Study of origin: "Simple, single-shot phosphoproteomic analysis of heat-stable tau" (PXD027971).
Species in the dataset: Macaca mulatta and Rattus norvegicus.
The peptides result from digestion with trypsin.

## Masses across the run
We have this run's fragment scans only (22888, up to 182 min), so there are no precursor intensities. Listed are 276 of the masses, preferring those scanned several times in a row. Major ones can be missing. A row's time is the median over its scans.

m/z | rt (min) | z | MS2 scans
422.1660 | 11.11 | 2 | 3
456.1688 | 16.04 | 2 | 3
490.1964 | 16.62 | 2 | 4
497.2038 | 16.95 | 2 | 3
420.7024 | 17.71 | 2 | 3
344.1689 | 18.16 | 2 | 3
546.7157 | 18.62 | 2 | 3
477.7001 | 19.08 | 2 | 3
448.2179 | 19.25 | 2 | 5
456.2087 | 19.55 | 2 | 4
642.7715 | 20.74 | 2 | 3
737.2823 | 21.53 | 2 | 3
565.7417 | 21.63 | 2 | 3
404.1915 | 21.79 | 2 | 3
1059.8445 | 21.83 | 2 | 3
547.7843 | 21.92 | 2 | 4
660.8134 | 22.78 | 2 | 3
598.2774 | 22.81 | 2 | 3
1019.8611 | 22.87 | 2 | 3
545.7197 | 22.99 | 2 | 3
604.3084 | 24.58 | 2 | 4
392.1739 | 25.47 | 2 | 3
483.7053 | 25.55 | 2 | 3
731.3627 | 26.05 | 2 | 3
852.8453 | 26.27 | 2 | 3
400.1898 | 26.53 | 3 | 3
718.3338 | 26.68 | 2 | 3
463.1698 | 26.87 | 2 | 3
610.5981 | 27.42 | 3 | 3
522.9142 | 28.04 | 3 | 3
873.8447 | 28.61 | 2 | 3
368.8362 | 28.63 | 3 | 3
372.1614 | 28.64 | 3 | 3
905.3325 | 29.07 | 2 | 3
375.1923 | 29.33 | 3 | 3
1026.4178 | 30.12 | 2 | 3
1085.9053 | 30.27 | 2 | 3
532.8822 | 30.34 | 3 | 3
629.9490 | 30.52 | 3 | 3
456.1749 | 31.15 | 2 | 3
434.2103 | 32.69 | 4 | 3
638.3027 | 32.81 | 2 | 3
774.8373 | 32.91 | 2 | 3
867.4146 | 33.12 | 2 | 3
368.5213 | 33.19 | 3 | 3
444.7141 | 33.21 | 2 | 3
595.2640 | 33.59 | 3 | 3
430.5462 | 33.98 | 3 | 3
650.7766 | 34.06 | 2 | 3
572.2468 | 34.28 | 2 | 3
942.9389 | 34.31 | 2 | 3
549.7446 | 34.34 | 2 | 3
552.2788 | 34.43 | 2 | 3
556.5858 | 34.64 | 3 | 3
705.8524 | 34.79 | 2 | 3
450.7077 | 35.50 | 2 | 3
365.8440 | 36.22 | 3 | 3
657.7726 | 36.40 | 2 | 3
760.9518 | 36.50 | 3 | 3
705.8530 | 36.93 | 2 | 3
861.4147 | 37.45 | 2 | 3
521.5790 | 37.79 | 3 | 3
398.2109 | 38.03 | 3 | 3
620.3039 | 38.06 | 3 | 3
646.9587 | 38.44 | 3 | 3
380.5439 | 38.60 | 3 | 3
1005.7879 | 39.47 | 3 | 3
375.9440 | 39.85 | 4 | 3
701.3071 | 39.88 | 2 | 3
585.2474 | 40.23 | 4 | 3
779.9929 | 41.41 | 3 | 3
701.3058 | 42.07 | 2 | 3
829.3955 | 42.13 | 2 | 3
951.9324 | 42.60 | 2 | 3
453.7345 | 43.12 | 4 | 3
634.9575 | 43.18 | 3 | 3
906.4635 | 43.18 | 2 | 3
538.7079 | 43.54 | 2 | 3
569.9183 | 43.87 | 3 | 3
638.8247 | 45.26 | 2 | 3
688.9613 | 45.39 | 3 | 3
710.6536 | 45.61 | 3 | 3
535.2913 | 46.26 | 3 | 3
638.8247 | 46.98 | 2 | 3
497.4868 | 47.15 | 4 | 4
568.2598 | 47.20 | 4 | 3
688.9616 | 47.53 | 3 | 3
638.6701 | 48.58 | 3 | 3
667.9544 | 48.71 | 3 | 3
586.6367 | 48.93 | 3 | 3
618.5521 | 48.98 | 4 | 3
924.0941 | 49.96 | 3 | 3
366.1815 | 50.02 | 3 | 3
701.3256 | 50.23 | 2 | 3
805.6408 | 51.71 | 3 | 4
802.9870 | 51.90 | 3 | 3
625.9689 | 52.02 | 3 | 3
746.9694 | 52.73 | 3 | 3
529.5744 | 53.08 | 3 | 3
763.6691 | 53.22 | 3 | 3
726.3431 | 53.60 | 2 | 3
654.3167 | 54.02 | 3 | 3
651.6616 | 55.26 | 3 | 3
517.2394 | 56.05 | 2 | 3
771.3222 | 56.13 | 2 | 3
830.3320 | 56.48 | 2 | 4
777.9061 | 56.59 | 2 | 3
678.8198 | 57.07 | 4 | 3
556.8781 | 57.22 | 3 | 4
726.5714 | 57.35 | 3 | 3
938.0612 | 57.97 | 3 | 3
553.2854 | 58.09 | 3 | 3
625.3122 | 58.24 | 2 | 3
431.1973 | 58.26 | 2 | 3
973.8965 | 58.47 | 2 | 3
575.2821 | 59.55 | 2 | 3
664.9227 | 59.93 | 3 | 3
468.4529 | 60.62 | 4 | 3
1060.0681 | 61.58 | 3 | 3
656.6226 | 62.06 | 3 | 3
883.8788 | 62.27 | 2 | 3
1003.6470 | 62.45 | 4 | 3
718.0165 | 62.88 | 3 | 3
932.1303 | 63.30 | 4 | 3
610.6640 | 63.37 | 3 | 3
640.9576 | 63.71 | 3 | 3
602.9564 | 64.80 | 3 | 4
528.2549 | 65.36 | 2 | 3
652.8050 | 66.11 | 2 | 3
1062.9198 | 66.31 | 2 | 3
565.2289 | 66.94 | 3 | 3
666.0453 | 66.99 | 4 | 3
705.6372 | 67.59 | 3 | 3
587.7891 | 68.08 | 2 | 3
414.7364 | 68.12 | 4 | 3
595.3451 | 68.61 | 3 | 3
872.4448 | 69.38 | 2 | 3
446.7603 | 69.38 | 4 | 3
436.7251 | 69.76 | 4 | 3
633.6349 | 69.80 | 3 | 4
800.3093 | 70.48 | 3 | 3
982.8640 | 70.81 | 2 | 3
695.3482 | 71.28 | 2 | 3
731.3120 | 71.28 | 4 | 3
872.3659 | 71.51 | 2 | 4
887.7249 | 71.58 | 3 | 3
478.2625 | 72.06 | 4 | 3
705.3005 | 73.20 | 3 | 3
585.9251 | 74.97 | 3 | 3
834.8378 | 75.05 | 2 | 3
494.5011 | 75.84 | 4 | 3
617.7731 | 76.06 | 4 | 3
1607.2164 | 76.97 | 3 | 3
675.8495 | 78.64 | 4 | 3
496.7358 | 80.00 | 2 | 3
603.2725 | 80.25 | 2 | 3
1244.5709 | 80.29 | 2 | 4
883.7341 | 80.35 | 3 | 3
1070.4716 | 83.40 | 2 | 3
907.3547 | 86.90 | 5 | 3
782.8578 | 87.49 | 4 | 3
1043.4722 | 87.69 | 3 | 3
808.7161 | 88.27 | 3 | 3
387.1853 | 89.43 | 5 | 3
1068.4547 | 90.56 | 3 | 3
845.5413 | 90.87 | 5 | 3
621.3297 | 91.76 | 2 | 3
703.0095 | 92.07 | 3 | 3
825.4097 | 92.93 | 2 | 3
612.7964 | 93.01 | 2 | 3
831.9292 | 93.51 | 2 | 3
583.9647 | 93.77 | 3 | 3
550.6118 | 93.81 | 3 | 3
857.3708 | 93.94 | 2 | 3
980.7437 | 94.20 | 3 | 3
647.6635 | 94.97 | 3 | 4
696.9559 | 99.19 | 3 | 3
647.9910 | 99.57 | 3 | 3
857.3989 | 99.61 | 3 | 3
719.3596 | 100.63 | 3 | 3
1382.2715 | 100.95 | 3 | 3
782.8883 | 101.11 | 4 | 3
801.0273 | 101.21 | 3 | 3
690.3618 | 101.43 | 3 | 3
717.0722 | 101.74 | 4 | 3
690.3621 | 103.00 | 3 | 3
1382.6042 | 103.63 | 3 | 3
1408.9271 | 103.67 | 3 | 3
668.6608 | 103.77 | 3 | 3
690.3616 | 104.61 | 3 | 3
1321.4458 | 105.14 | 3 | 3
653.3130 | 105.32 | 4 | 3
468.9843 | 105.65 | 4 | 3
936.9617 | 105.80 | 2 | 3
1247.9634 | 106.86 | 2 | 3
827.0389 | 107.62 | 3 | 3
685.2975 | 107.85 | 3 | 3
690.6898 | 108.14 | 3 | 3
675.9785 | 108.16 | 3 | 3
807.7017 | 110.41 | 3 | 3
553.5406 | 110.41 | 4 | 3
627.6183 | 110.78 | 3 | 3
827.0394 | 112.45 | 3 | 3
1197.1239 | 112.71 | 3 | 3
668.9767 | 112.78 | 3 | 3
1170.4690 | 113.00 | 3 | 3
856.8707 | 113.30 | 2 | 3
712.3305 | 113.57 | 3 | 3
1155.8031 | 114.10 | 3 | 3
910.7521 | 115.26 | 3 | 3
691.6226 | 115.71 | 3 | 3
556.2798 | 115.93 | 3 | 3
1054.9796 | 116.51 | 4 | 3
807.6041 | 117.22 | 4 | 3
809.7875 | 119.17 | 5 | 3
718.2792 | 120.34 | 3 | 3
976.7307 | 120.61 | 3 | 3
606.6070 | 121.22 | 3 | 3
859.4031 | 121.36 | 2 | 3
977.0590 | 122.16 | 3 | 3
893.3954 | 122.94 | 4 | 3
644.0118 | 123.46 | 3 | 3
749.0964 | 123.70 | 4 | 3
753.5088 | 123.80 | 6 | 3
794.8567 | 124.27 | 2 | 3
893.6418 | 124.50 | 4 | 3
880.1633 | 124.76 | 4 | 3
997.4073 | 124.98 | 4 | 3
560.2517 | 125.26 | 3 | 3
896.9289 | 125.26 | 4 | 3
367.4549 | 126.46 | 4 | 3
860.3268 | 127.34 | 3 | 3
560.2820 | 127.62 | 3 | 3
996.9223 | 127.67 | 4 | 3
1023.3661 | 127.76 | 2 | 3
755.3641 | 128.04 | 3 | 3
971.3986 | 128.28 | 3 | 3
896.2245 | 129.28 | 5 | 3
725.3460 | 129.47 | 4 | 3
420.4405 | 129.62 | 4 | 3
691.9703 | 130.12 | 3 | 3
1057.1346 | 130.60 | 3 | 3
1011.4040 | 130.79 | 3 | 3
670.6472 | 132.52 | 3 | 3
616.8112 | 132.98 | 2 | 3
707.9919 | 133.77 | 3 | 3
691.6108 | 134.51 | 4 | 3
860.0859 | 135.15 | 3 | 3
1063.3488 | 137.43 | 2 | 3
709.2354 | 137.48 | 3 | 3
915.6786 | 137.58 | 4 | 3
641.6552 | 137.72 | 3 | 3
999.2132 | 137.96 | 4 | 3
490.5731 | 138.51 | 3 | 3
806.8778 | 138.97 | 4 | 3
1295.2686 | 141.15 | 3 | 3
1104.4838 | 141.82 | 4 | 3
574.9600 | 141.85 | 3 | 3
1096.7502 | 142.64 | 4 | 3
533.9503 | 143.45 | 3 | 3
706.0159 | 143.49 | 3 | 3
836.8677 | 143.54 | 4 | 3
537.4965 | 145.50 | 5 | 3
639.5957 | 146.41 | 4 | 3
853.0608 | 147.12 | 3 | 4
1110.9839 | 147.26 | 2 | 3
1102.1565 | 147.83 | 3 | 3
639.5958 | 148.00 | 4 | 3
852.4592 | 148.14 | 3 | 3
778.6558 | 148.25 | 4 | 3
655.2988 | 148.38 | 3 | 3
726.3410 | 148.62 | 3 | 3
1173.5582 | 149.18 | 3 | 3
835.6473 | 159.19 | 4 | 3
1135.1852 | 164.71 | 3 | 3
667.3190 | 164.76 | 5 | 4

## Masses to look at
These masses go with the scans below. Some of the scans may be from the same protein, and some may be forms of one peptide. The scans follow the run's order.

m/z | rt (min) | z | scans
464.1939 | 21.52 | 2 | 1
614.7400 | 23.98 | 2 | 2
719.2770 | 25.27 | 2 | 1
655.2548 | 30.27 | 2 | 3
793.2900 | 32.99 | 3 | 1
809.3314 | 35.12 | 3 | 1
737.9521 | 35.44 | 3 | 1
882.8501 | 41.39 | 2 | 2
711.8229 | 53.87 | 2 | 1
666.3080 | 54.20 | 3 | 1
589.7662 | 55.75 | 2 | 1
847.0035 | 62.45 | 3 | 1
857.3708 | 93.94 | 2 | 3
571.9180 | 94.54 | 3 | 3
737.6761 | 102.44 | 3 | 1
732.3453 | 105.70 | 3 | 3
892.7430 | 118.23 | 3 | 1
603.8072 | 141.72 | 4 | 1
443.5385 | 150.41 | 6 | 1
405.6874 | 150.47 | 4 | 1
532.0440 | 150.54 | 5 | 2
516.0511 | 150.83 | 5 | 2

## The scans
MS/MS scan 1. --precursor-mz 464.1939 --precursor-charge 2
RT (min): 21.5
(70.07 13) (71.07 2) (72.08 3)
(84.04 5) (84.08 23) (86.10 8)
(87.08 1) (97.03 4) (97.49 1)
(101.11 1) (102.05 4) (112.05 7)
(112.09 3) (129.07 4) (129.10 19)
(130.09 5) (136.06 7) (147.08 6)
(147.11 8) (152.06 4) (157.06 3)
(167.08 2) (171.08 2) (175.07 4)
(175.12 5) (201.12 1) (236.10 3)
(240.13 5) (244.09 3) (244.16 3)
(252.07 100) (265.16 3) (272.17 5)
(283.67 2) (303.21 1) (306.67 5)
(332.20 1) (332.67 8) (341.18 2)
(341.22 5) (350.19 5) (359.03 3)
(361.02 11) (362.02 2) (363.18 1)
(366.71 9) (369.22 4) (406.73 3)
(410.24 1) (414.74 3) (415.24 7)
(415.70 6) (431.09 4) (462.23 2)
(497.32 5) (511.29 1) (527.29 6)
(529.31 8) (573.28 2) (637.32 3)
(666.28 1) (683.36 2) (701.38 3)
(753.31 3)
Top candidate: SSSASS(+79.97)PPK
Match probability: 0.75
Competing matches: SSSAS(+79.97)SPPK 0.10
Source protein: Methyl-CpG-binding protein 2 (Mecp2, Q00566, Rattus norvegicus)
Peak identities (top candidate): 70.07 -> imm. P; 84.08 -> imm. K-NH3; 101.11 -> imm. K; 129.10 -> y1-H2O; 130.09 -> y1-NH3; 147.08 -> a2; 147.11 -> y1; 157.06 -> b2-H2O; 175.07 -> b2; 244.09 -> b3-H2O; 244.16 -> y2; 341.22 -> y3; 410.24 -> y4-H3PO4; 666.28 -> y6; 753.31 -> y7

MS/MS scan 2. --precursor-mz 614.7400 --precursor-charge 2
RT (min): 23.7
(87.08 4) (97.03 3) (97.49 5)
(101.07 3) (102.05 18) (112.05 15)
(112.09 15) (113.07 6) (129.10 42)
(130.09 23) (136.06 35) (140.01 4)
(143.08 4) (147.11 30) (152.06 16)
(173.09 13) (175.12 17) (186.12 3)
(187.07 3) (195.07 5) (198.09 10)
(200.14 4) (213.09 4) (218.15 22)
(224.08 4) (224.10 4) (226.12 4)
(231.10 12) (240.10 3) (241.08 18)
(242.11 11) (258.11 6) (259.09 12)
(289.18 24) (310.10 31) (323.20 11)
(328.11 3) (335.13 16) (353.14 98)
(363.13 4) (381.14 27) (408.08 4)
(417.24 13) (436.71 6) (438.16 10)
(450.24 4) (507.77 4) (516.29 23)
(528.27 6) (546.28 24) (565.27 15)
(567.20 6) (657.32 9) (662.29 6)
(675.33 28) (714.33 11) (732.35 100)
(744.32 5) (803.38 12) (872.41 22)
Top candidate: EES(+79.97)AGEEQAAK
Match probability: 0.99
Source protein: Neurofilament light polypeptide (Nefl, P19527, Rattus norvegicus)
Peak identities: 101.07 -> imm. Q; 102.05 -> a1; 129.10 -> y1-H2O; 130.09 -> y1-NH3; 143.08 -> internal AA; 147.11 -> y1; 187.07 -> internal GE; 200.14 -> y2-H2O; 218.15 -> y2; 231.10 -> a2; 240.10 -> internal EQ-H2O; 241.08 -> b2-H2O; 258.11 -> internal EQ; 259.09 -> b2; 289.18 -> y3; 328.11 -> b3-H3PO4; 408.08 -> b3-H2O; 417.24 -> y4; 436.71 -> y9-H3PO4(2+); 528.27 -> y5-H2O; 546.28 -> y5; 657.32 -> y6-H2O; 675.33 -> y6; 714.33 -> y7-H2O; 732.35 -> y7; 803.38 -> y8; 872.41 -> y9-H3PO4

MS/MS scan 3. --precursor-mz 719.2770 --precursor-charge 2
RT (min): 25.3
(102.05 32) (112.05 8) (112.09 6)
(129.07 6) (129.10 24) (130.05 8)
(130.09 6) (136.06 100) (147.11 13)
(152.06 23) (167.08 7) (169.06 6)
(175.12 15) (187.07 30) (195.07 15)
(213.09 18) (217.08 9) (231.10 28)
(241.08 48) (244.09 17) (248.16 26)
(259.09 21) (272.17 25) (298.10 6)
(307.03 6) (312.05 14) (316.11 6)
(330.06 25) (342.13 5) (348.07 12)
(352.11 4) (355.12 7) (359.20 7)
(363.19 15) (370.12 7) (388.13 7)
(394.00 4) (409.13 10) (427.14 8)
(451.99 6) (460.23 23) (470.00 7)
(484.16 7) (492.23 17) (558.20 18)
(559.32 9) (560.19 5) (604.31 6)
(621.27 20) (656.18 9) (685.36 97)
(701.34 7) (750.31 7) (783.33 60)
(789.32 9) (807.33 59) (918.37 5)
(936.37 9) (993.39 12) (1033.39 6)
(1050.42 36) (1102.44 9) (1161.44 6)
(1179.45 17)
Top candidate: EEEGGEGEEEDTK
Match probability: 0.99
Source protein: Neurofilament light polypeptide (Nefl, P19527, Rattus norvegicus)
Peak identities: 102.05 -> a1; 129.10 -> y1-H2O; 130.09 -> y1-NH3; 147.11 -> y1; 231.10 -> a2; 241.08 -> b2-H2O; 244.09 -> internal EGG; 248.16 -> y2; 259.09 -> b2; 298.10 -> internal EEG-H2O; 316.11 -> internal EEG; 363.19 -> y3; 370.12 -> b3-H2O; 388.13 -> b3; 427.14 -> b4-H2O; 484.16 -> b5-H2O; 492.23 -> y4; 621.27 -> y5; 750.31 -> y6; 789.32 -> y7-H2O; 807.33 -> y7; 936.37 -> y8; 993.39 -> y9; 1033.39 -> y10-NH3; 1050.42 -> y10; 1161.44 -> y11-H2O; 1179.45 -> y11

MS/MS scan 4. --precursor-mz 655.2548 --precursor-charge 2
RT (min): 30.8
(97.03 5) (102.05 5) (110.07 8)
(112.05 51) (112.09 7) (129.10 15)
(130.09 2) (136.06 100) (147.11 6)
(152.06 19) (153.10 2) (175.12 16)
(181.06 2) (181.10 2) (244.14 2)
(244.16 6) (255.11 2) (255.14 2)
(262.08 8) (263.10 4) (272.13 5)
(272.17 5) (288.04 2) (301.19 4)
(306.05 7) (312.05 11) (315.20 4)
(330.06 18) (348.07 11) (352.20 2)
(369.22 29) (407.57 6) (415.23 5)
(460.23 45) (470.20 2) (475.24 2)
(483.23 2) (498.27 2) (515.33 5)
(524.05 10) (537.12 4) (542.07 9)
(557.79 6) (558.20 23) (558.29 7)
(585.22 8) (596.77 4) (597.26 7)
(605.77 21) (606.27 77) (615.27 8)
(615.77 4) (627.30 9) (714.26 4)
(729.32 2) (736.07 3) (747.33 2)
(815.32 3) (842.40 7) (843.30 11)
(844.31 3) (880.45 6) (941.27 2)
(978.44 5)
Top candidate: RDES(+79.97)DEEPPR
Match probability: 0.99
Source protein: KIAA1671 homolog (Kiaa1671, A0A0G2JZ88, Rattus norvegicus)
Peak identities: 102.05 -> imm. E; 112.09 -> imm. R-NH3; 175.12 -> y1; 244.14 -> a2; 255.11 -> b2-NH3; 255.14 -> y2-NH3; 272.13 -> b2; 272.17 -> y2; 352.20 -> y3-NH3; 369.22 -> y3; 470.20 -> b4-H3PO4; 585.22 -> b5-H3PO4; 606.27 -> precursor-H3PO4(2+); 627.30 -> y5; 714.26 -> b6-H3PO4

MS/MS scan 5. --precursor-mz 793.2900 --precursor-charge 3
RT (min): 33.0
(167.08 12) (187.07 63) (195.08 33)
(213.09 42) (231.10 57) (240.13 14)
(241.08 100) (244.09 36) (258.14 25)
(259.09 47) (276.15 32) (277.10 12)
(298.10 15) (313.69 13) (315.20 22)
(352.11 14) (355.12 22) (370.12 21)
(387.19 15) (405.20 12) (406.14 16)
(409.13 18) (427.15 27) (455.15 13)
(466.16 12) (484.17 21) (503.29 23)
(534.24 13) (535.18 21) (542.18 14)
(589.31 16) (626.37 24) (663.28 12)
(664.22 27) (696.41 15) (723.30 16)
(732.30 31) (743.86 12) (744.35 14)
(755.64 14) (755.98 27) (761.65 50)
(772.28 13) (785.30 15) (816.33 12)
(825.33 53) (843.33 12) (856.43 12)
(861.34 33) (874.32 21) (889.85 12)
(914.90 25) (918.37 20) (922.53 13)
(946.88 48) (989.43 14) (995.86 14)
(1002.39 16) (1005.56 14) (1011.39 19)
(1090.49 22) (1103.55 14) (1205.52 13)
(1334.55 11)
Top candidate: EEEGGEGEEEDTKES(+79.97)EEEEK
Match probability: 0.98
Source protein: Neurofilament light polypeptide (Nefl, P19527, Rattus norvegicus)
Peak identities: 187.07 -> internal EG; 231.10 -> a2; 241.08 -> b2-H2O; 244.09 -> internal EGG; 258.14 -> y2-H2O; 259.09 -> b2; 276.15 -> y2; 370.12 -> b3-H2O; 387.19 -> y3-H2O; 405.20 -> y3; 427.15 -> b4-H2O; 484.17 -> b5-H2O; 534.24 -> y4; 663.28 -> y5; 732.30 -> y6-H3PO4; 772.28 -> y12-H2O(2+); 825.33 -> y14-H3PO4(2+); 861.34 -> y7-H3PO4; 874.32 -> y14(2+); 889.85 -> y15-H3PO4(2+); 918.37 -> y16-H3PO4(2+); 946.88 -> y17-H3PO4(2+); 989.43 -> y8-H3PO4; 995.86 -> y17(2+); 1011.39 -> y18-H3PO4(2+); 1090.49 -> y9-H3PO4; 1205.52 -> y10-H3PO4; 1334.55 -> y11-H3PO4

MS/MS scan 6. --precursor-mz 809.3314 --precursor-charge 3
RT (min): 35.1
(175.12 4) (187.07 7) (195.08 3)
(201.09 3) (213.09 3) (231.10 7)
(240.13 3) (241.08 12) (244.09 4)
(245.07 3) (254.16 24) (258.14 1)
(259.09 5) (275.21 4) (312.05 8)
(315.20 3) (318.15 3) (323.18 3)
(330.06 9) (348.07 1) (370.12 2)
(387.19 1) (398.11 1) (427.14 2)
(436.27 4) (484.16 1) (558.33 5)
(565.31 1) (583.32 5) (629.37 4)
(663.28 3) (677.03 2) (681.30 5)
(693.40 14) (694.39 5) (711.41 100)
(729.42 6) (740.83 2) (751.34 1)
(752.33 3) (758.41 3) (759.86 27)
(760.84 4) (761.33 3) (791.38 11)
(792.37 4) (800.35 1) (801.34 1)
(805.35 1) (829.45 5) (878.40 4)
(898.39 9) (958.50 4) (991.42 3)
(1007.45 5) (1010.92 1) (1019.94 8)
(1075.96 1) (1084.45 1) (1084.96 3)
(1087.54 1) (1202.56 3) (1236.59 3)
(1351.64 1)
Relative to scan 3, this peptide measures about 988.43 Da heavier. The peaks in common include that scan's b2. Moved by the same mass: scan 3's y2 to 1236.59 (y10 here), y3 to 1351.64 (y11 here).
Top candidate: EEEGGEGEEEDTKESEEEEKK
Match probability: 0.99
Source protein: Neurofilament light polypeptide (Nefl, P19527, Rattus norvegicus)
Peak identities: 231.10 -> a2; 241.08 -> b2-H2O; 244.09 -> internal EGG; 258.14 -> y4-H2O(2+); 259.09 -> b2; 275.21 -> y2; 370.12 -> b3-H2O; 387.19 -> y6-H2O(2+); 427.14 -> b4-H2O; 484.16 -> b5-H2O; 740.83 -> y12(2+); 791.38 -> y6; 805.35 -> y13(2+); 878.40 -> y7; 898.39 -> y15(2+); 991.42 -> y17(2+); 1007.45 -> y8; 1010.92 -> y18-H2O(2+); 1019.94 -> y18(2+); 1075.96 -> y19-NH3(2+); 1084.45 -> y19(2+); 1084.96 -> y19(2+) isotope; 1236.59 -> y10; 1351.64 -> y11

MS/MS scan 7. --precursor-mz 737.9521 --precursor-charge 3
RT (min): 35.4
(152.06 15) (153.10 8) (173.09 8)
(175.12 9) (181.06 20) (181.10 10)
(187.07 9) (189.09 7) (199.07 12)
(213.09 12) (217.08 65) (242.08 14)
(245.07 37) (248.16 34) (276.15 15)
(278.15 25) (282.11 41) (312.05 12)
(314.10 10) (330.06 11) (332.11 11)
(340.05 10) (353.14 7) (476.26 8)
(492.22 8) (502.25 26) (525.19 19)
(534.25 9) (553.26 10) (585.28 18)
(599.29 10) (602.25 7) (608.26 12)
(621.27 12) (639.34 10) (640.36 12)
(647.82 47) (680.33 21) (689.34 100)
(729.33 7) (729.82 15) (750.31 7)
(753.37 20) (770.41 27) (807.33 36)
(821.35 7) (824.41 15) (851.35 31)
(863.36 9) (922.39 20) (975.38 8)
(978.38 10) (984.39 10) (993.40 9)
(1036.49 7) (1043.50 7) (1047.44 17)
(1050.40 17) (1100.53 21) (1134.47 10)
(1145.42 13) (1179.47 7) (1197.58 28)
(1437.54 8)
Relative to scan 3, this peptide measures about 774.30 Da heavier. Shared peaks include scan 3's y2, y4, y5, y6, y7, y9 and y10.
Top candidate: DESEDAKEEEGGEGEEEDTK
Match probability: 0.90
Source protein: Neurofilament light polypeptide (Nefl, P19527, Rattus norvegicus)
Peak identities: 173.09 -> y3-H2O(2+); 217.08 -> a2; 245.07 -> b2; 248.16 -> y2; 314.10 -> b3-H2O; 332.11 -> b3; 492.22 -> y4; 621.27 -> y5; 750.31 -> y6; 807.33 -> y7; 975.38 -> y9-H2O; 984.39 -> y18(2+); 993.40 -> y9; 1050.40 -> y10; 1437.54 -> y13

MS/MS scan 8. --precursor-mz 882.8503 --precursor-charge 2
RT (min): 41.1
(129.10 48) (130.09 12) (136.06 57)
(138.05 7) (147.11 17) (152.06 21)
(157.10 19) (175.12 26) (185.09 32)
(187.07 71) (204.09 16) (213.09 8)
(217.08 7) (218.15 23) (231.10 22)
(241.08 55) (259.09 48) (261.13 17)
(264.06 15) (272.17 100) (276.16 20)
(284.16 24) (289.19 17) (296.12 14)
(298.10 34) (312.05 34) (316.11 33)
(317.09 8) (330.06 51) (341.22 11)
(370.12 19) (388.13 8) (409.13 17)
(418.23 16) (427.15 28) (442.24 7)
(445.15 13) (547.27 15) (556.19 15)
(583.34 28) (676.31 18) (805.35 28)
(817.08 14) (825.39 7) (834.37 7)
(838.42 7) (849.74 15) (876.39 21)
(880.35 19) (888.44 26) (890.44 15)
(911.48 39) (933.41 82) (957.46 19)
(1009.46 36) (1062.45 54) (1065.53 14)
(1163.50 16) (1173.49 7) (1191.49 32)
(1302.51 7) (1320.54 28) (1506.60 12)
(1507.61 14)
Top candidate: EEGEEEEGAEEEEAAK
Match probability: 0.99
Source protein: Neurofilament light polypeptide (Nefl, P19527, Rattus norvegicus)
Peak identities: 129.10 -> y1-H2O; 130.09 -> y1-NH3; 147.11 -> y1; 187.07 -> internal EG; 218.15 -> y2; 231.10 -> a2; 241.08 -> b2-H2O; 259.09 -> b2; 289.19 -> y3; 298.10 -> b3-H2O; 316.11 -> b3; 370.12 -> internal EEE-H2O; 388.13 -> internal EEE; 418.23 -> y4; 427.15 -> b4-H2O; 445.15 -> b4; 547.27 -> y5; 556.19 -> b5-H2O; 676.31 -> y6; 805.35 -> y7; 876.39 -> y8; 933.41 -> y9; 1062.45 -> y10; 1173.49 -> y11-H2O; 1191.49 -> y11; 1320.54 -> y12; 1506.60 -> y14; 1507.61 -> y14 isotope

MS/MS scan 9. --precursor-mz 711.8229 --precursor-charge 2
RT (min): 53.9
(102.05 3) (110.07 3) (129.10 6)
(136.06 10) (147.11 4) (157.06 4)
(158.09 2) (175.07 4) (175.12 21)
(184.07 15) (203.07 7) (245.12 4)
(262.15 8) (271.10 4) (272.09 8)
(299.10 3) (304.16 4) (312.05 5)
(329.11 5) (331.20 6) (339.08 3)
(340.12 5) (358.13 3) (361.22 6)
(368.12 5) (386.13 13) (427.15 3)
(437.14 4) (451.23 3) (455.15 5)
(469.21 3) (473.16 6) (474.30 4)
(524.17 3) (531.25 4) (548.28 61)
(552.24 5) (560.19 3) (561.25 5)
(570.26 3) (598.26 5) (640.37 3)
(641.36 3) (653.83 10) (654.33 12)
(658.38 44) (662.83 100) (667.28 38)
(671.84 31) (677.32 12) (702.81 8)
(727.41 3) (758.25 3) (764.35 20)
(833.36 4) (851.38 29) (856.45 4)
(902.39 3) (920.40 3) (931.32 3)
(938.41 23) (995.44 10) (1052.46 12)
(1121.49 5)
Top candidate: (-17.03)-QGSGRES(+79.97)PSLVSR
Match probability: 0.99
Source protein: Ataxin 2-like (Atxn2l, A0A8J8XYP8, Rattus norvegicus)
Peak identities: 102.05 -> imm. E; 158.09 -> y1-NH3; 175.12 -> y1; 245.12 -> y2-NH3; 262.15 -> y2; 361.22 -> y3; 469.21 -> b5; 474.30 -> y4; 570.26 -> a6; 598.26 -> b6; 640.37 -> y6-H2O; 641.36 -> y6-NH3; 658.38 -> y6; 662.83 -> precursor-H3PO4(2+); 667.28 -> b7-H3PO4; 702.81 -> precursor-H2O(2+); 727.41 -> y7-H3PO4; 856.45 -> y8-H3PO4; 931.32 -> b9-H2O

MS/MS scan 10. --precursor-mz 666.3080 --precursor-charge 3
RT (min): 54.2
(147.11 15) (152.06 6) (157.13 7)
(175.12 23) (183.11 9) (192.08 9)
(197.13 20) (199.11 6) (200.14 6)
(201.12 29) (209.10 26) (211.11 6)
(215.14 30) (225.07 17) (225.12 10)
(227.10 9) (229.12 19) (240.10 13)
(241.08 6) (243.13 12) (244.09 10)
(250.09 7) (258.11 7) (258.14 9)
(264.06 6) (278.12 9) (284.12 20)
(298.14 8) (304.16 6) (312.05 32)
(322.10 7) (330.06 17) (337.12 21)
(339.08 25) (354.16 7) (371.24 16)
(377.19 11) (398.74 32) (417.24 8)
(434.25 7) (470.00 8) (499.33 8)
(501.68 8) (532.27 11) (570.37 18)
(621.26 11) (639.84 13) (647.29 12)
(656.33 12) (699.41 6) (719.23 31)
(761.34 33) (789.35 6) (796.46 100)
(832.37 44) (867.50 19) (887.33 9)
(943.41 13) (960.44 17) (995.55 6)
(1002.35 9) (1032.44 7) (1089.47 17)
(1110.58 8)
Top candidate: AHS(+79.97)VEDPADQAPEAKPVR
Match probability: 0.99
Source protein: KIAA1671 homolog (Kiaa1671, A0A0G2JZ88, Rattus norvegicus)
Peak identities: 175.12 -> y1; 209.10 -> b2; 278.12 -> b3-H3PO4; 284.12 -> internal DPA; 298.14 -> internal APE; 371.24 -> y3; 377.19 -> b4-H3PO4; 398.74 -> y7(2+); 434.25 -> y8(2+); 499.33 -> y4; 501.68 -> b9(2+); 570.37 -> y5; 621.26 -> b6-H3PO4; 639.84 -> y12(2+); 699.41 -> y6; 719.23 -> b6; 789.35 -> b8-H3PO4; 796.46 -> y7; 867.50 -> y8; 887.33 -> b8; 995.55 -> y9; 1002.35 -> b9; 1032.44 -> b10-H3PO4; 1110.58 -> y10

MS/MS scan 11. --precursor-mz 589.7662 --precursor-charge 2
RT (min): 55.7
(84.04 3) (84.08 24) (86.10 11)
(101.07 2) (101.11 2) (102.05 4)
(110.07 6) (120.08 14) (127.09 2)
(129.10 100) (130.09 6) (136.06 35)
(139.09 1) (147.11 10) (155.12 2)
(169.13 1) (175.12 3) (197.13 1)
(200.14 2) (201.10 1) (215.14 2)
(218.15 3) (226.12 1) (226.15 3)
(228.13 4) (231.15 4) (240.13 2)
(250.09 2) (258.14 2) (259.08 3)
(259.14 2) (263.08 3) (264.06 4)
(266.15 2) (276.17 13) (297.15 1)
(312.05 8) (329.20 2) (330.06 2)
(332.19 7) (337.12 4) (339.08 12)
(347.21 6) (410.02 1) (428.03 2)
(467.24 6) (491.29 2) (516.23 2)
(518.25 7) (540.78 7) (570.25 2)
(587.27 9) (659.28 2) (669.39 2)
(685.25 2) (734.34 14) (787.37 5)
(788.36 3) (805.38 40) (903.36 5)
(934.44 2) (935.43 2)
Top candidate: FKAFS(+79.97)GEGQK
Match probability: 0.99
Source protein: UBX domain-containing protein 2B (Ubxn2b, P0C627, Rattus norvegicus)
Peak identities: 84.04 -> imm. E-H2O; 84.08 -> imm. K-NH3; 101.07 -> imm. Q; 101.11 -> imm. K; 102.05 -> imm. E; 120.08 -> imm. F; 129.10 -> y1-H2O; 130.09 -> y1-NH3; 147.11 -> y1; 258.14 -> y2-NH3; 259.14 -> b2-NH3; 276.17 -> b2; 329.20 -> b3-H2O; 332.19 -> y3; 347.21 -> b3; 467.24 -> y9-H3PO4(2+); 516.23 -> y9(2+); 518.25 -> y5; 540.78 -> precursor-H3PO4(2+); 587.27 -> y6-H3PO4; 685.25 -> y6; 734.34 -> y7-H3PO4; 805.38 -> y8-H3PO4; 903.36 -> y8; 934.44 -> b9-H3PO4

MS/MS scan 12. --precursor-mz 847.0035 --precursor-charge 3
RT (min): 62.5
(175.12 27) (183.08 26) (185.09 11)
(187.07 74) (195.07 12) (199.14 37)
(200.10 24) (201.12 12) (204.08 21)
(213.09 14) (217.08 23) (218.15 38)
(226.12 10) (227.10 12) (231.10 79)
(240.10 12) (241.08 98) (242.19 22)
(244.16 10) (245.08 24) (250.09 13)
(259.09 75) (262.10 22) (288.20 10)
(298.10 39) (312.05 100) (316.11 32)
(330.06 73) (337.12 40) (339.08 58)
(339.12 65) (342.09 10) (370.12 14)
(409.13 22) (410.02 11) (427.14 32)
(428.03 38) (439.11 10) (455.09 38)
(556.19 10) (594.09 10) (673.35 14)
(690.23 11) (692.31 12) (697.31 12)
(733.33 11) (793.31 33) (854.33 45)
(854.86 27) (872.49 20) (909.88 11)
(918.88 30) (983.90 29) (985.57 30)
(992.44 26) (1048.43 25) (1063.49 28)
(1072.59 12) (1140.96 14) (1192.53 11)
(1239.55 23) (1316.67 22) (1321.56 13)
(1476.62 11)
Against scan 8, this peptide measures about 774.30 Da heavier. Recurring here: scan 8's b2, b3 and y2. Shifted by that mass: scan 8's y3 to 1063.49 (y10 here), y4 to 1192.53 (y11 here), y5 to 1321.56 (y12 here).
Top candidate: EEGEEEEGAEEEEAAKDESEDAK
Match probability: 0.90
Source protein: Neurofilament light polypeptide (Nefl, P19527, Rattus norvegicus)
Peak identities: 201.12 -> y2-NH3; 218.15 -> y2; 231.10 -> a2; 241.08 -> b2-H2O; 259.09 -> b2; 298.10 -> b3-H2O; 316.11 -> b3; 427.14 -> b4-H2O; 556.19 -> b5-H2O; 793.31 -> y7; 909.88 -> y17-H2O(2+); 918.88 -> y17(2+); 992.44 -> y9; 1063.49 -> y10; 1140.96 -> y21(2+); 1192.53 -> y11; 1321.56 -> y12

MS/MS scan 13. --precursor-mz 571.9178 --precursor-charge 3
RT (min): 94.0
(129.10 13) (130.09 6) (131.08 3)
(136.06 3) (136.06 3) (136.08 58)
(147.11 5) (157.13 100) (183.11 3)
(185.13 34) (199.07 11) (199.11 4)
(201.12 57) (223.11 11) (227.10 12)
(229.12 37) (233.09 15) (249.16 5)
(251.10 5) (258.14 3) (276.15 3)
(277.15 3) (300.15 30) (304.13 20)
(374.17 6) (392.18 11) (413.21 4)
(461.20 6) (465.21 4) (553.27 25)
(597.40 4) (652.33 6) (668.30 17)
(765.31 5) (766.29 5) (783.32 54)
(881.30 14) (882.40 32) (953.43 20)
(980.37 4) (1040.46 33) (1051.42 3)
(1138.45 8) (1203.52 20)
Top candidate: ALDIYSAVDDAS(+79.97)HEK
Match probability: 0.99
Source protein: Cocaine- and amphetamine-regulated transcript protein (Cartpt, P49192, Rattus norvegicus)
Peak identities: 129.10 -> y1-H2O; 130.09 -> y1-NH3; 136.08 -> imm. Y; 147.11 -> y1; 157.13 -> a2; 185.13 -> b2; 201.12 -> internal LD-CO; 223.11 -> internal YS-CO; 229.12 -> internal LD; 233.09 -> internal YS-H2O; 249.16 -> internal IY-CO; 251.10 -> internal YS; 258.14 -> y2-H2O; 276.15 -> y2; 277.15 -> internal IY; 300.15 -> b3; 392.18 -> internal DIY; 413.21 -> y3; 553.27 -> y5-H3PO4; 668.30 -> y6-H3PO4; 765.31 -> y13(2+); 766.29 -> y6; 783.32 -> y7-H3PO4; 881.30 -> y7; 882.40 -> y8-H3PO4; 953.43 -> y9-H3PO4; 980.37 -> y8; 1040.46 -> y10-H3PO4; 1051.42 -> y9; 1138.45 -> y10; 1203.52 -> y11-H3PO4

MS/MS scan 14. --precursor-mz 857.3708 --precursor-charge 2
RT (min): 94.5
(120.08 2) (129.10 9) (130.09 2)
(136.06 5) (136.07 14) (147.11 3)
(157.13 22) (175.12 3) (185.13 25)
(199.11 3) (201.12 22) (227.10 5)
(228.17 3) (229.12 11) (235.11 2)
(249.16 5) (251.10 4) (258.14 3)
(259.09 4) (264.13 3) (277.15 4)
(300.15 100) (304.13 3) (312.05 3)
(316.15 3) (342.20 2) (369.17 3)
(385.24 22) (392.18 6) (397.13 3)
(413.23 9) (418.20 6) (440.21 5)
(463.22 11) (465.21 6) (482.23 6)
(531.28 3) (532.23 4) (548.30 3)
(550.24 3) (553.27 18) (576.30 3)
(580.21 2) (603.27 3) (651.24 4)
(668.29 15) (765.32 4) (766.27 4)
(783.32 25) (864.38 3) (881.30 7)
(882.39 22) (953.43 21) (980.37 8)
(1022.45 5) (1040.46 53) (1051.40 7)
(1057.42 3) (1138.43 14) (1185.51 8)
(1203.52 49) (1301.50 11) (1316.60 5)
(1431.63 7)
The same neutral mass as scan 13, at another charge and at about the same time. Shared peaks include scan 13's b2, b3, y1, y6, y7, y8, y9 and y10.
Top candidate: ALDIYSAVDDAS(+79.97)HEK
Match probability: 0.99
Source protein: Cocaine- and amphetamine-regulated transcript protein (Cartpt, P49192, Rattus norvegicus)
Peak identities: 129.10 -> y1-H2O; 130.09 -> y1-NH3; 136.07 -> imm. Y; 147.11 -> y1; 157.13 -> a2; 185.13 -> b2; 201.12 -> internal LD-CO; 229.12 -> internal LD; 249.16 -> internal IY-CO; 251.10 -> internal YS; 258.14 -> y2-H2O; 277.15 -> internal IY; 300.15 -> b3; 342.20 -> internal LDI; 385.24 -> a4; 392.18 -> internal DIY; 413.23 -> b4; 482.23 -> y4-H3PO4; 548.30 -> a5; 553.27 -> y5-H3PO4; 576.30 -> b5; 580.21 -> y4; 651.24 -> y5; 668.29 -> y6-H3PO4; 766.27 -> y6; 783.32 -> y7-H3PO4; 881.30 -> y7; 882.39 -> y8-H3PO4; 953.43 -> y9-H3PO4; 980.37 -> y8; 1040.46 -> y10-H3PO4; 1051.40 -> y9; 1138.43 -> y10; 1203.52 -> y11-H3PO4; 1301.50 -> y11; 1316.60 -> y12-H3PO4; 1431.63 -> y13-H3PO4

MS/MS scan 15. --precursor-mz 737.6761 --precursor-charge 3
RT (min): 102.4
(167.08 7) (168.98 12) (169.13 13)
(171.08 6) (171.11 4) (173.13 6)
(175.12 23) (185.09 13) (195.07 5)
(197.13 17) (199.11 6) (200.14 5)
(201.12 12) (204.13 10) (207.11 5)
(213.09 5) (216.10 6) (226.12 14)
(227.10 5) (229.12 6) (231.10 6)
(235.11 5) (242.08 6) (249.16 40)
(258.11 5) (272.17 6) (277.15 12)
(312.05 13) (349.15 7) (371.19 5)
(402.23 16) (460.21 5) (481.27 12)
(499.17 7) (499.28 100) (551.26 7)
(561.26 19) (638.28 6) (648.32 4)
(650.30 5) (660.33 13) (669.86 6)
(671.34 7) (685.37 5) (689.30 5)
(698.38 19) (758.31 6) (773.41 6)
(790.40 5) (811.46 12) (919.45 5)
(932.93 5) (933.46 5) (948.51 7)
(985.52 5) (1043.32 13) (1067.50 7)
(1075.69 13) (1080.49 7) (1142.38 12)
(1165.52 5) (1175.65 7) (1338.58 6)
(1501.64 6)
Top candidate: LYS(+79.97)GDQEYGGLHIAQPPTGK
Match probability: 0.80
Source protein: UBX domain-containing protein 2B (Ubxn2b, P0C627, Rattus norvegicus), if the peptide is right
Peak identities: 204.13 -> y2; 249.16 -> a2; 277.15 -> b2; 402.23 -> y4; 481.27 -> y5-H2O; 499.28 -> y5; 669.86 -> y13(2+); 698.38 -> y7; 811.46 -> y8; 948.51 -> y9; 1175.65 -> y12

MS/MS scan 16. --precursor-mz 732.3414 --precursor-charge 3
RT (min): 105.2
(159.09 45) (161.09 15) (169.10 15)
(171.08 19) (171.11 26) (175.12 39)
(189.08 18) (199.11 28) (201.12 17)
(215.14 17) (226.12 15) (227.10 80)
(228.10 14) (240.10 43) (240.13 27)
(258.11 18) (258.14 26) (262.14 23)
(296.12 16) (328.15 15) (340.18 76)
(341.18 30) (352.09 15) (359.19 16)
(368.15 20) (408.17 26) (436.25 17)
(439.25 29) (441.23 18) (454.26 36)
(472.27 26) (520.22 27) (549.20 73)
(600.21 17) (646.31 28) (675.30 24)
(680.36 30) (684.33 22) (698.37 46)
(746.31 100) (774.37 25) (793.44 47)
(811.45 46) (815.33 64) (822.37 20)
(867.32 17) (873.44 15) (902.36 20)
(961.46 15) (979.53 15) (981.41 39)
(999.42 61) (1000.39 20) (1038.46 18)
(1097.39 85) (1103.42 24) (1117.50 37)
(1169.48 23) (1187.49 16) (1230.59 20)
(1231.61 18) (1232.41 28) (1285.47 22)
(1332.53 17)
Top candidate: LGSLTPEIVSTPSS(+79.97)PEEEDK
Match probability: 0.98
Source protein: UBX domain-containing protein 2B (Ubxn2b, P0C627, Rattus norvegicus)
Peak identities: 161.09 -> internal ST-CO; 171.08 -> internal ST-H2O; 171.11 -> b2; 189.08 -> internal ST; 199.11 -> internal TP; 201.12 -> internal SL; 215.14 -> internal LT; 227.10 -> internal PE; 240.13 -> b3-H2O; 258.14 -> b3; 262.14 -> y2; 328.15 -> internal TPE; 340.18 -> internal PEI; 352.09 -> internal PSS(+79.97); 359.19 -> internal GSLT; 408.17 -> y7-H3PO4(2+); 439.25 -> internal PEIV; 441.23 -> internal LTPE; 454.26 -> b5-H2O; 472.27 -> b5; 520.22 -> y4; 549.20 -> y9(2+); 600.21 -> internal PEEED; 680.36 -> b7-H2O; 698.37 -> b7; 746.31 -> y6; 793.44 -> b8-H2O; 811.45 -> b8; 815.33 -> y7-H3PO4; 902.36 -> y8-H3PO4; 979.53 -> b10-H2O; 999.42 -> y9-H3PO4; 1097.39 -> y9; 1187.49 -> y11-H3PO4; 1285.47 -> y11

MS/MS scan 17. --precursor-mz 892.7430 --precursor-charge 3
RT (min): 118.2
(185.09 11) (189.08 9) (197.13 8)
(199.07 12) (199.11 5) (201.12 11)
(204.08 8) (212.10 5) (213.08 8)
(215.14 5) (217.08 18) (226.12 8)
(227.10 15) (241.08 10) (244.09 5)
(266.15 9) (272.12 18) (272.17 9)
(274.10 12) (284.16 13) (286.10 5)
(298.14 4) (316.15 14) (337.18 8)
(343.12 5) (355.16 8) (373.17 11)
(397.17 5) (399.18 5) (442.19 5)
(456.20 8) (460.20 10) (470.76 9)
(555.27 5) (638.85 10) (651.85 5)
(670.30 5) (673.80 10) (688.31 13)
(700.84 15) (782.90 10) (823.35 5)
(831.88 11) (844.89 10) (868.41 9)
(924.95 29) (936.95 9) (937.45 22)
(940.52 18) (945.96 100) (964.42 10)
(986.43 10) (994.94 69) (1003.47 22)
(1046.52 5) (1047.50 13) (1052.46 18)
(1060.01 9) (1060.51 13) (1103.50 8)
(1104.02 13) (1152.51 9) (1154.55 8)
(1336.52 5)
Top candidate: VGDTSLDPNDFDFTVTGRGSPS(+79.97)RR
Match probability: 0.60
Competing matches: VGDTSLDPNDFDFTVTGRGS(+79.97)PSRR 0.20
Source protein: Methyl-CpG-binding protein 2 (Mecp2, Q00566, Rattus norvegicus)
Peak identities (top candidate): 185.09 -> internal SP; 189.08 -> internal TS; 199.07 -> internal DT-H2O; 201.12 -> internal SL; 212.10 -> internal PN; 213.08 -> internal DP; 217.08 -> internal DT; 272.12 -> b3; 274.10 -> internal GDT; 298.14 -> y4(2+); 316.15 -> internal SLD; 355.16 -> b4-H2O; 373.17 -> b4; 442.19 -> b5-H2O; 460.20 -> b5; 555.27 -> b6-H2O; 651.85 -> y12-H3PO4(2+); 670.30 -> b7-H2O; 688.31 -> b7; 700.84 -> y12(2+); 782.90 -> y14-H3PO4(2+); 831.88 -> y14(2+); 945.96 -> y17-H3PO4(2+); 986.43 -> y17-NH3(2+); 994.94 -> y17(2+); 1003.47 -> y18-H3PO4(2+); 1052.46 -> y18(2+); 1060.01 -> y19-H3PO4(2+); 1060.51 -> y19-H3PO4(2+) isotope; 1152.51 -> y20(2+)

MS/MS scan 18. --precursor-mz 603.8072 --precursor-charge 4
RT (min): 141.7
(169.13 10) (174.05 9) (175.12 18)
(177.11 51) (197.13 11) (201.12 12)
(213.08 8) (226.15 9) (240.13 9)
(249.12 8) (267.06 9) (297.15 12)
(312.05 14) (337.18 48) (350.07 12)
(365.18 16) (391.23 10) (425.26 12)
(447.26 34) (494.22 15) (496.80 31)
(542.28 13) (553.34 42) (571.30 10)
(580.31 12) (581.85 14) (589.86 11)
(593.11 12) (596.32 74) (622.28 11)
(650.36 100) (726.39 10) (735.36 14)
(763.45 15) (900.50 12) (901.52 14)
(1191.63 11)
Top candidate: (-17.03)-QGT(+79.97)LEQLQFIPGHHLPQHLR
Match probability: 0.99
Source protein: Shisa family member 7 (SHISA7, A0A5F8AR76, Macaca mulatta)
Peak identities: 175.12 -> y1; 350.07 -> b3; 365.18 -> b4-H3PO4; 425.26 -> y3; 494.22 -> b5-H3PO4; 542.28 -> internal PGHHL; 596.32 -> y10(2+); 622.28 -> b6-H3PO4; 650.36 -> y5; 726.39 -> y12(2+); 735.36 -> b7-H3PO4; 763.45 -> y6; 900.50 -> y7; 1191.63 -> y10

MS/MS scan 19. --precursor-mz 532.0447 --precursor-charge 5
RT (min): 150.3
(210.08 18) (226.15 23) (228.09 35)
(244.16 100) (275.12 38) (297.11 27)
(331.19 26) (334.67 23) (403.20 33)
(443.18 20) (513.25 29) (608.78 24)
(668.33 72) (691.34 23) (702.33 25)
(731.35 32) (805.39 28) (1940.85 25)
Top candidate: SSSASS(+79.97)PPKKEHHHHHHHAESPK
Match probability: 0.30
Competing matches: S(+79.97)SSASSPPKKEHHHHHHHAESPK 0.10; SSSAS(+79.97)SPPKKEHHHHHHHAESPK 0.10; SS(+79.97)SASSPPKKEHHHHHHHAESPK 0.05
Source protein: Methyl-CpG-binding protein 2 (Mecp2, Q00566, Rattus norvegicus), if the peptide is right
Peak identities (top candidate): 226.15 -> y2-H2O; 244.16 -> y2; 275.12 -> internal HH; 331.19 -> y3; 334.67 -> y6(2+); 403.20 -> y7(2+); 513.25 -> y5-H2O; 608.78 -> y10(2+); 668.33 -> y6; 805.39 -> y7

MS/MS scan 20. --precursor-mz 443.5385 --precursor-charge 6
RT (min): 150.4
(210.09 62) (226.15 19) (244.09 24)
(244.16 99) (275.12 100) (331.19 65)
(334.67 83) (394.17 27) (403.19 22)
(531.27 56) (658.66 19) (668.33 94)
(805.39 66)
Top candidate: SSSASS(+79.97)PPKKEHHHHHHHAESPK
Match probability: 0.30
Competing matches: SS(+79.97)SASSPPKKEHHHHHHHAESPK 0.10; SSS(+79.97)ASSPPKKEHHHHHHHAESPK 0.05; S(+79.97)SSASSPPKKEHHHHHHHAESPK 0.05
Source protein: Methyl-CpG-binding protein 2 (Mecp2, Q00566, Rattus norvegicus), if the peptide is right
Peak identities (top candidate): 226.15 -> y2-H2O; 244.09 -> b3-H2O; 244.16 -> y2; 275.12 -> internal HH; 331.19 -> y3; 334.67 -> y6(2+); 403.19 -> y7(2+); 531.27 -> y5; 668.33 -> y6; 805.39 -> y7

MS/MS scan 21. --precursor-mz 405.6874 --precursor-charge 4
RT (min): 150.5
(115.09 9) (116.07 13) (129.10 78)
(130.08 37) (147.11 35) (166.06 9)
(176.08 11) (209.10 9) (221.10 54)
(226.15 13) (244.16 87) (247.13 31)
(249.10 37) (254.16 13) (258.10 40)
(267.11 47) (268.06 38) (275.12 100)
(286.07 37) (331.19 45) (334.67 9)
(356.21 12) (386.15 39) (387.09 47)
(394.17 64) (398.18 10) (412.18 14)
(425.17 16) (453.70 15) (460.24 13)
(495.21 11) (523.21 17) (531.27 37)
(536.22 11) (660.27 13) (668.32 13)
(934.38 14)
Top candidate: EHHHHHHHAESPK
Match probability: 0.99
Source protein: Methyl-CpG-binding protein 2 (Mecp2, Q00566, Rattus norvegicus)
Peak identities: 129.10 -> y1-H2O; 130.08 -> y1-NH3; 147.11 -> y1; 209.10 -> internal HA; 226.15 -> y2-H2O; 244.16 -> y2; 247.13 -> internal HH-CO; 249.10 -> b2-H2O; 267.11 -> b2; 275.12 -> internal HH; 331.19 -> y3; 334.67 -> y6(2+); 386.15 -> b3-H2O; 412.18 -> internal HHH; 425.17 -> internal HAES; 460.24 -> y4; 523.21 -> b4-H2O; 531.27 -> y5; 536.22 -> b8-H2O(2+); 660.27 -> b5-H2O; 668.32 -> y6; 934.38 -> b7-H2O

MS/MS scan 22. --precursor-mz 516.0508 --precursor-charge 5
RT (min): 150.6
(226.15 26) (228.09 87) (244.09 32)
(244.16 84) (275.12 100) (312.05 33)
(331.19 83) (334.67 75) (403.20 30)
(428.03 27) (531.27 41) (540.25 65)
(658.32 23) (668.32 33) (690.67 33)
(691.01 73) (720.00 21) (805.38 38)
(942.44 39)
Against scan 21, the neutral mass is about 956.50 Da heavier. The peaks in common include that scan's y2, y3, y5, y6 and y6(2+).
Top candidate: SSSASSPPKKEHHHHHHHAESPK
Match probability: 0.90
Source protein: Methyl-CpG-binding protein 2 (Mecp2, Q00566, Rattus norvegicus)
Peak identities: 226.15 -> y2-H2O; 244.09 -> b3-H2O; 244.16 -> y2; 275.12 -> internal HH; 331.19 -> y3; 334.67 -> y6(2+); 403.20 -> y7(2+); 531.27 -> y5; 540.25 -> y9(2+); 658.32 -> y16(3+); 668.32 -> y6; 690.67 -> y17(3+); 691.01 -> y17(3+) isotope; 805.38 -> y7; 942.44 -> y8

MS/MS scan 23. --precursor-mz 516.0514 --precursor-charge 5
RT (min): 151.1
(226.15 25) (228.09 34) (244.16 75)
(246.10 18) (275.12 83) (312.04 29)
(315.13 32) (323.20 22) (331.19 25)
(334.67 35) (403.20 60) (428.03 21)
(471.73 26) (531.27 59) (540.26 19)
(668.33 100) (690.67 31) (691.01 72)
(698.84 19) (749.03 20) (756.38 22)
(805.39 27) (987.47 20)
Same precursor as scan 22. Shared peaks include scan 22's y3, y5, y6, y6(2+), y7, y7(2+), y9(2+) and y17(3+).
Top candidate: SSSASSPPKKEHHHHHHHAESPK
Match probability: 0.90
Source protein: Methyl-CpG-binding protein 2 (Mecp2, Q00566, Rattus norvegicus)
Peak identities: 226.15 -> y2-H2O; 228.09 -> internal SSA-H2O; 244.16 -> y2; 246.10 -> internal SSA; 275.12 -> internal HH; 315.13 -> b4-H2O; 323.20 -> internal PPK; 331.19 -> y3; 334.67 -> y6(2+); 403.20 -> y7(2+); 471.73 -> y8(2+); 531.27 -> y5; 540.26 -> y9(2+); 668.33 -> y6; 690.67 -> y17(3+); 805.39 -> y7

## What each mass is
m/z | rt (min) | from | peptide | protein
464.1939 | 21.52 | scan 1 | SSSASS(+79.97)PPK (site uncertain) | Mecp2
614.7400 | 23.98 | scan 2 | EES(+79.97)AGEEQAAK | Nefl
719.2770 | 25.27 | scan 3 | EEEGGEGEEEDTK | Nefl
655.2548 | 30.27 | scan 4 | RDES(+79.97)DEEPPR | KIAA1671 homolog (A0A0G2JZ88)
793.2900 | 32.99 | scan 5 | EEEGGEGEEEDTKES(+79.97)EEEEK | Nefl
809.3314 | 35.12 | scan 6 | EEEGGEGEEEDTKESEEEEKK | Nefl
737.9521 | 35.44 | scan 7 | DESEDAKEEEGGEGEEEDTK | Nefl
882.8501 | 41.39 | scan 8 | EEGEEEEGAEEEEAAK | Nefl
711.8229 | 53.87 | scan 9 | (-17.03)-QGSGRES(+79.97)PSLVSR | Atxn2l
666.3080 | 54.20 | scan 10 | AHS(+79.97)VEDPADQAPEAKPVR | KIAA1671 homolog (A0A0G2JZ88)
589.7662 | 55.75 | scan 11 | FKAFS(+79.97)GEGQK | Ubxn2b
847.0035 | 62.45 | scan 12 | EEGEEEEGAEEEEAAKDESEDAK | Nefl
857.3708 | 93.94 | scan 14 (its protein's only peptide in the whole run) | ALDIYSAVDDAS(+79.97)HEK | Cartpt (rests on one peptide)
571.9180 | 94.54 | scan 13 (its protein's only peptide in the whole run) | ALDIYSAVDDAS(+79.97)HEK | Cartpt (rests on one peptide)
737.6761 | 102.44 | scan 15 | LYS(+79.97)GDQEYGGLHIAQPPTGK (uncertain) | Ubxn2b, if the peptide is right
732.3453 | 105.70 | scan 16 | LGSLTPEIVSTPSS(+79.97)PEEEDK | Ubxn2b
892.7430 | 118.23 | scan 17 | VGDTSLDPNDFDFTVTGRGSPS(+79.97)RR (site uncertain) | Mecp2
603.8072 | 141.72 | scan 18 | (-17.03)-QGT(+79.97)LEQLQFIPGHHLPQHLR | SHISA7
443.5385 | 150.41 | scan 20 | SSSASS(+79.97)PPKKEHHHHHHHAESPK (only a guess) | Mecp2, if the peptide is right
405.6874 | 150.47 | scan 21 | EHHHHHHHAESPK | Mecp2
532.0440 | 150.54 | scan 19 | SSSASS(+79.97)PPKKEHHHHHHHAESPK (only a guess) | Mecp2, if the peptide is right
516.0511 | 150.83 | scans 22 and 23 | SSSASSPPKKEHHHHHHHAESPK | Mecp2

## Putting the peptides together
- Scans 1, 17, 21, 22 and 23: 4 peptides of Methyl-CpG-binding protein 2 (Mecp2, Q00566, Rattus norvegicus). These scans cover residues 145-168 and 355-377 of its 492 residues. Scans 19 and 20 may belong here too.
- Scans 2, 3, 5, 6, 7, 8 and 12: 7 peptides of Neurofilament light polypeptide (Nefl, P19527, Rattus norvegicus). These scans cover residues 485-539 of its 542 residues.
- Scans 4 and 10: 2 peptides of KIAA1671 homolog (Kiaa1671, A0A0G2JZ88, Rattus norvegicus). These scans cover residues 227-244 and 1664-1673 of its 1770 residues.
- Scans 11 and 16: 2 peptides of UBX domain-containing protein 2B (Ubxn2b, P0C627, Rattus norvegicus). These scans cover residues 212-241 of its 331 residues. Scan 15 may belong here too.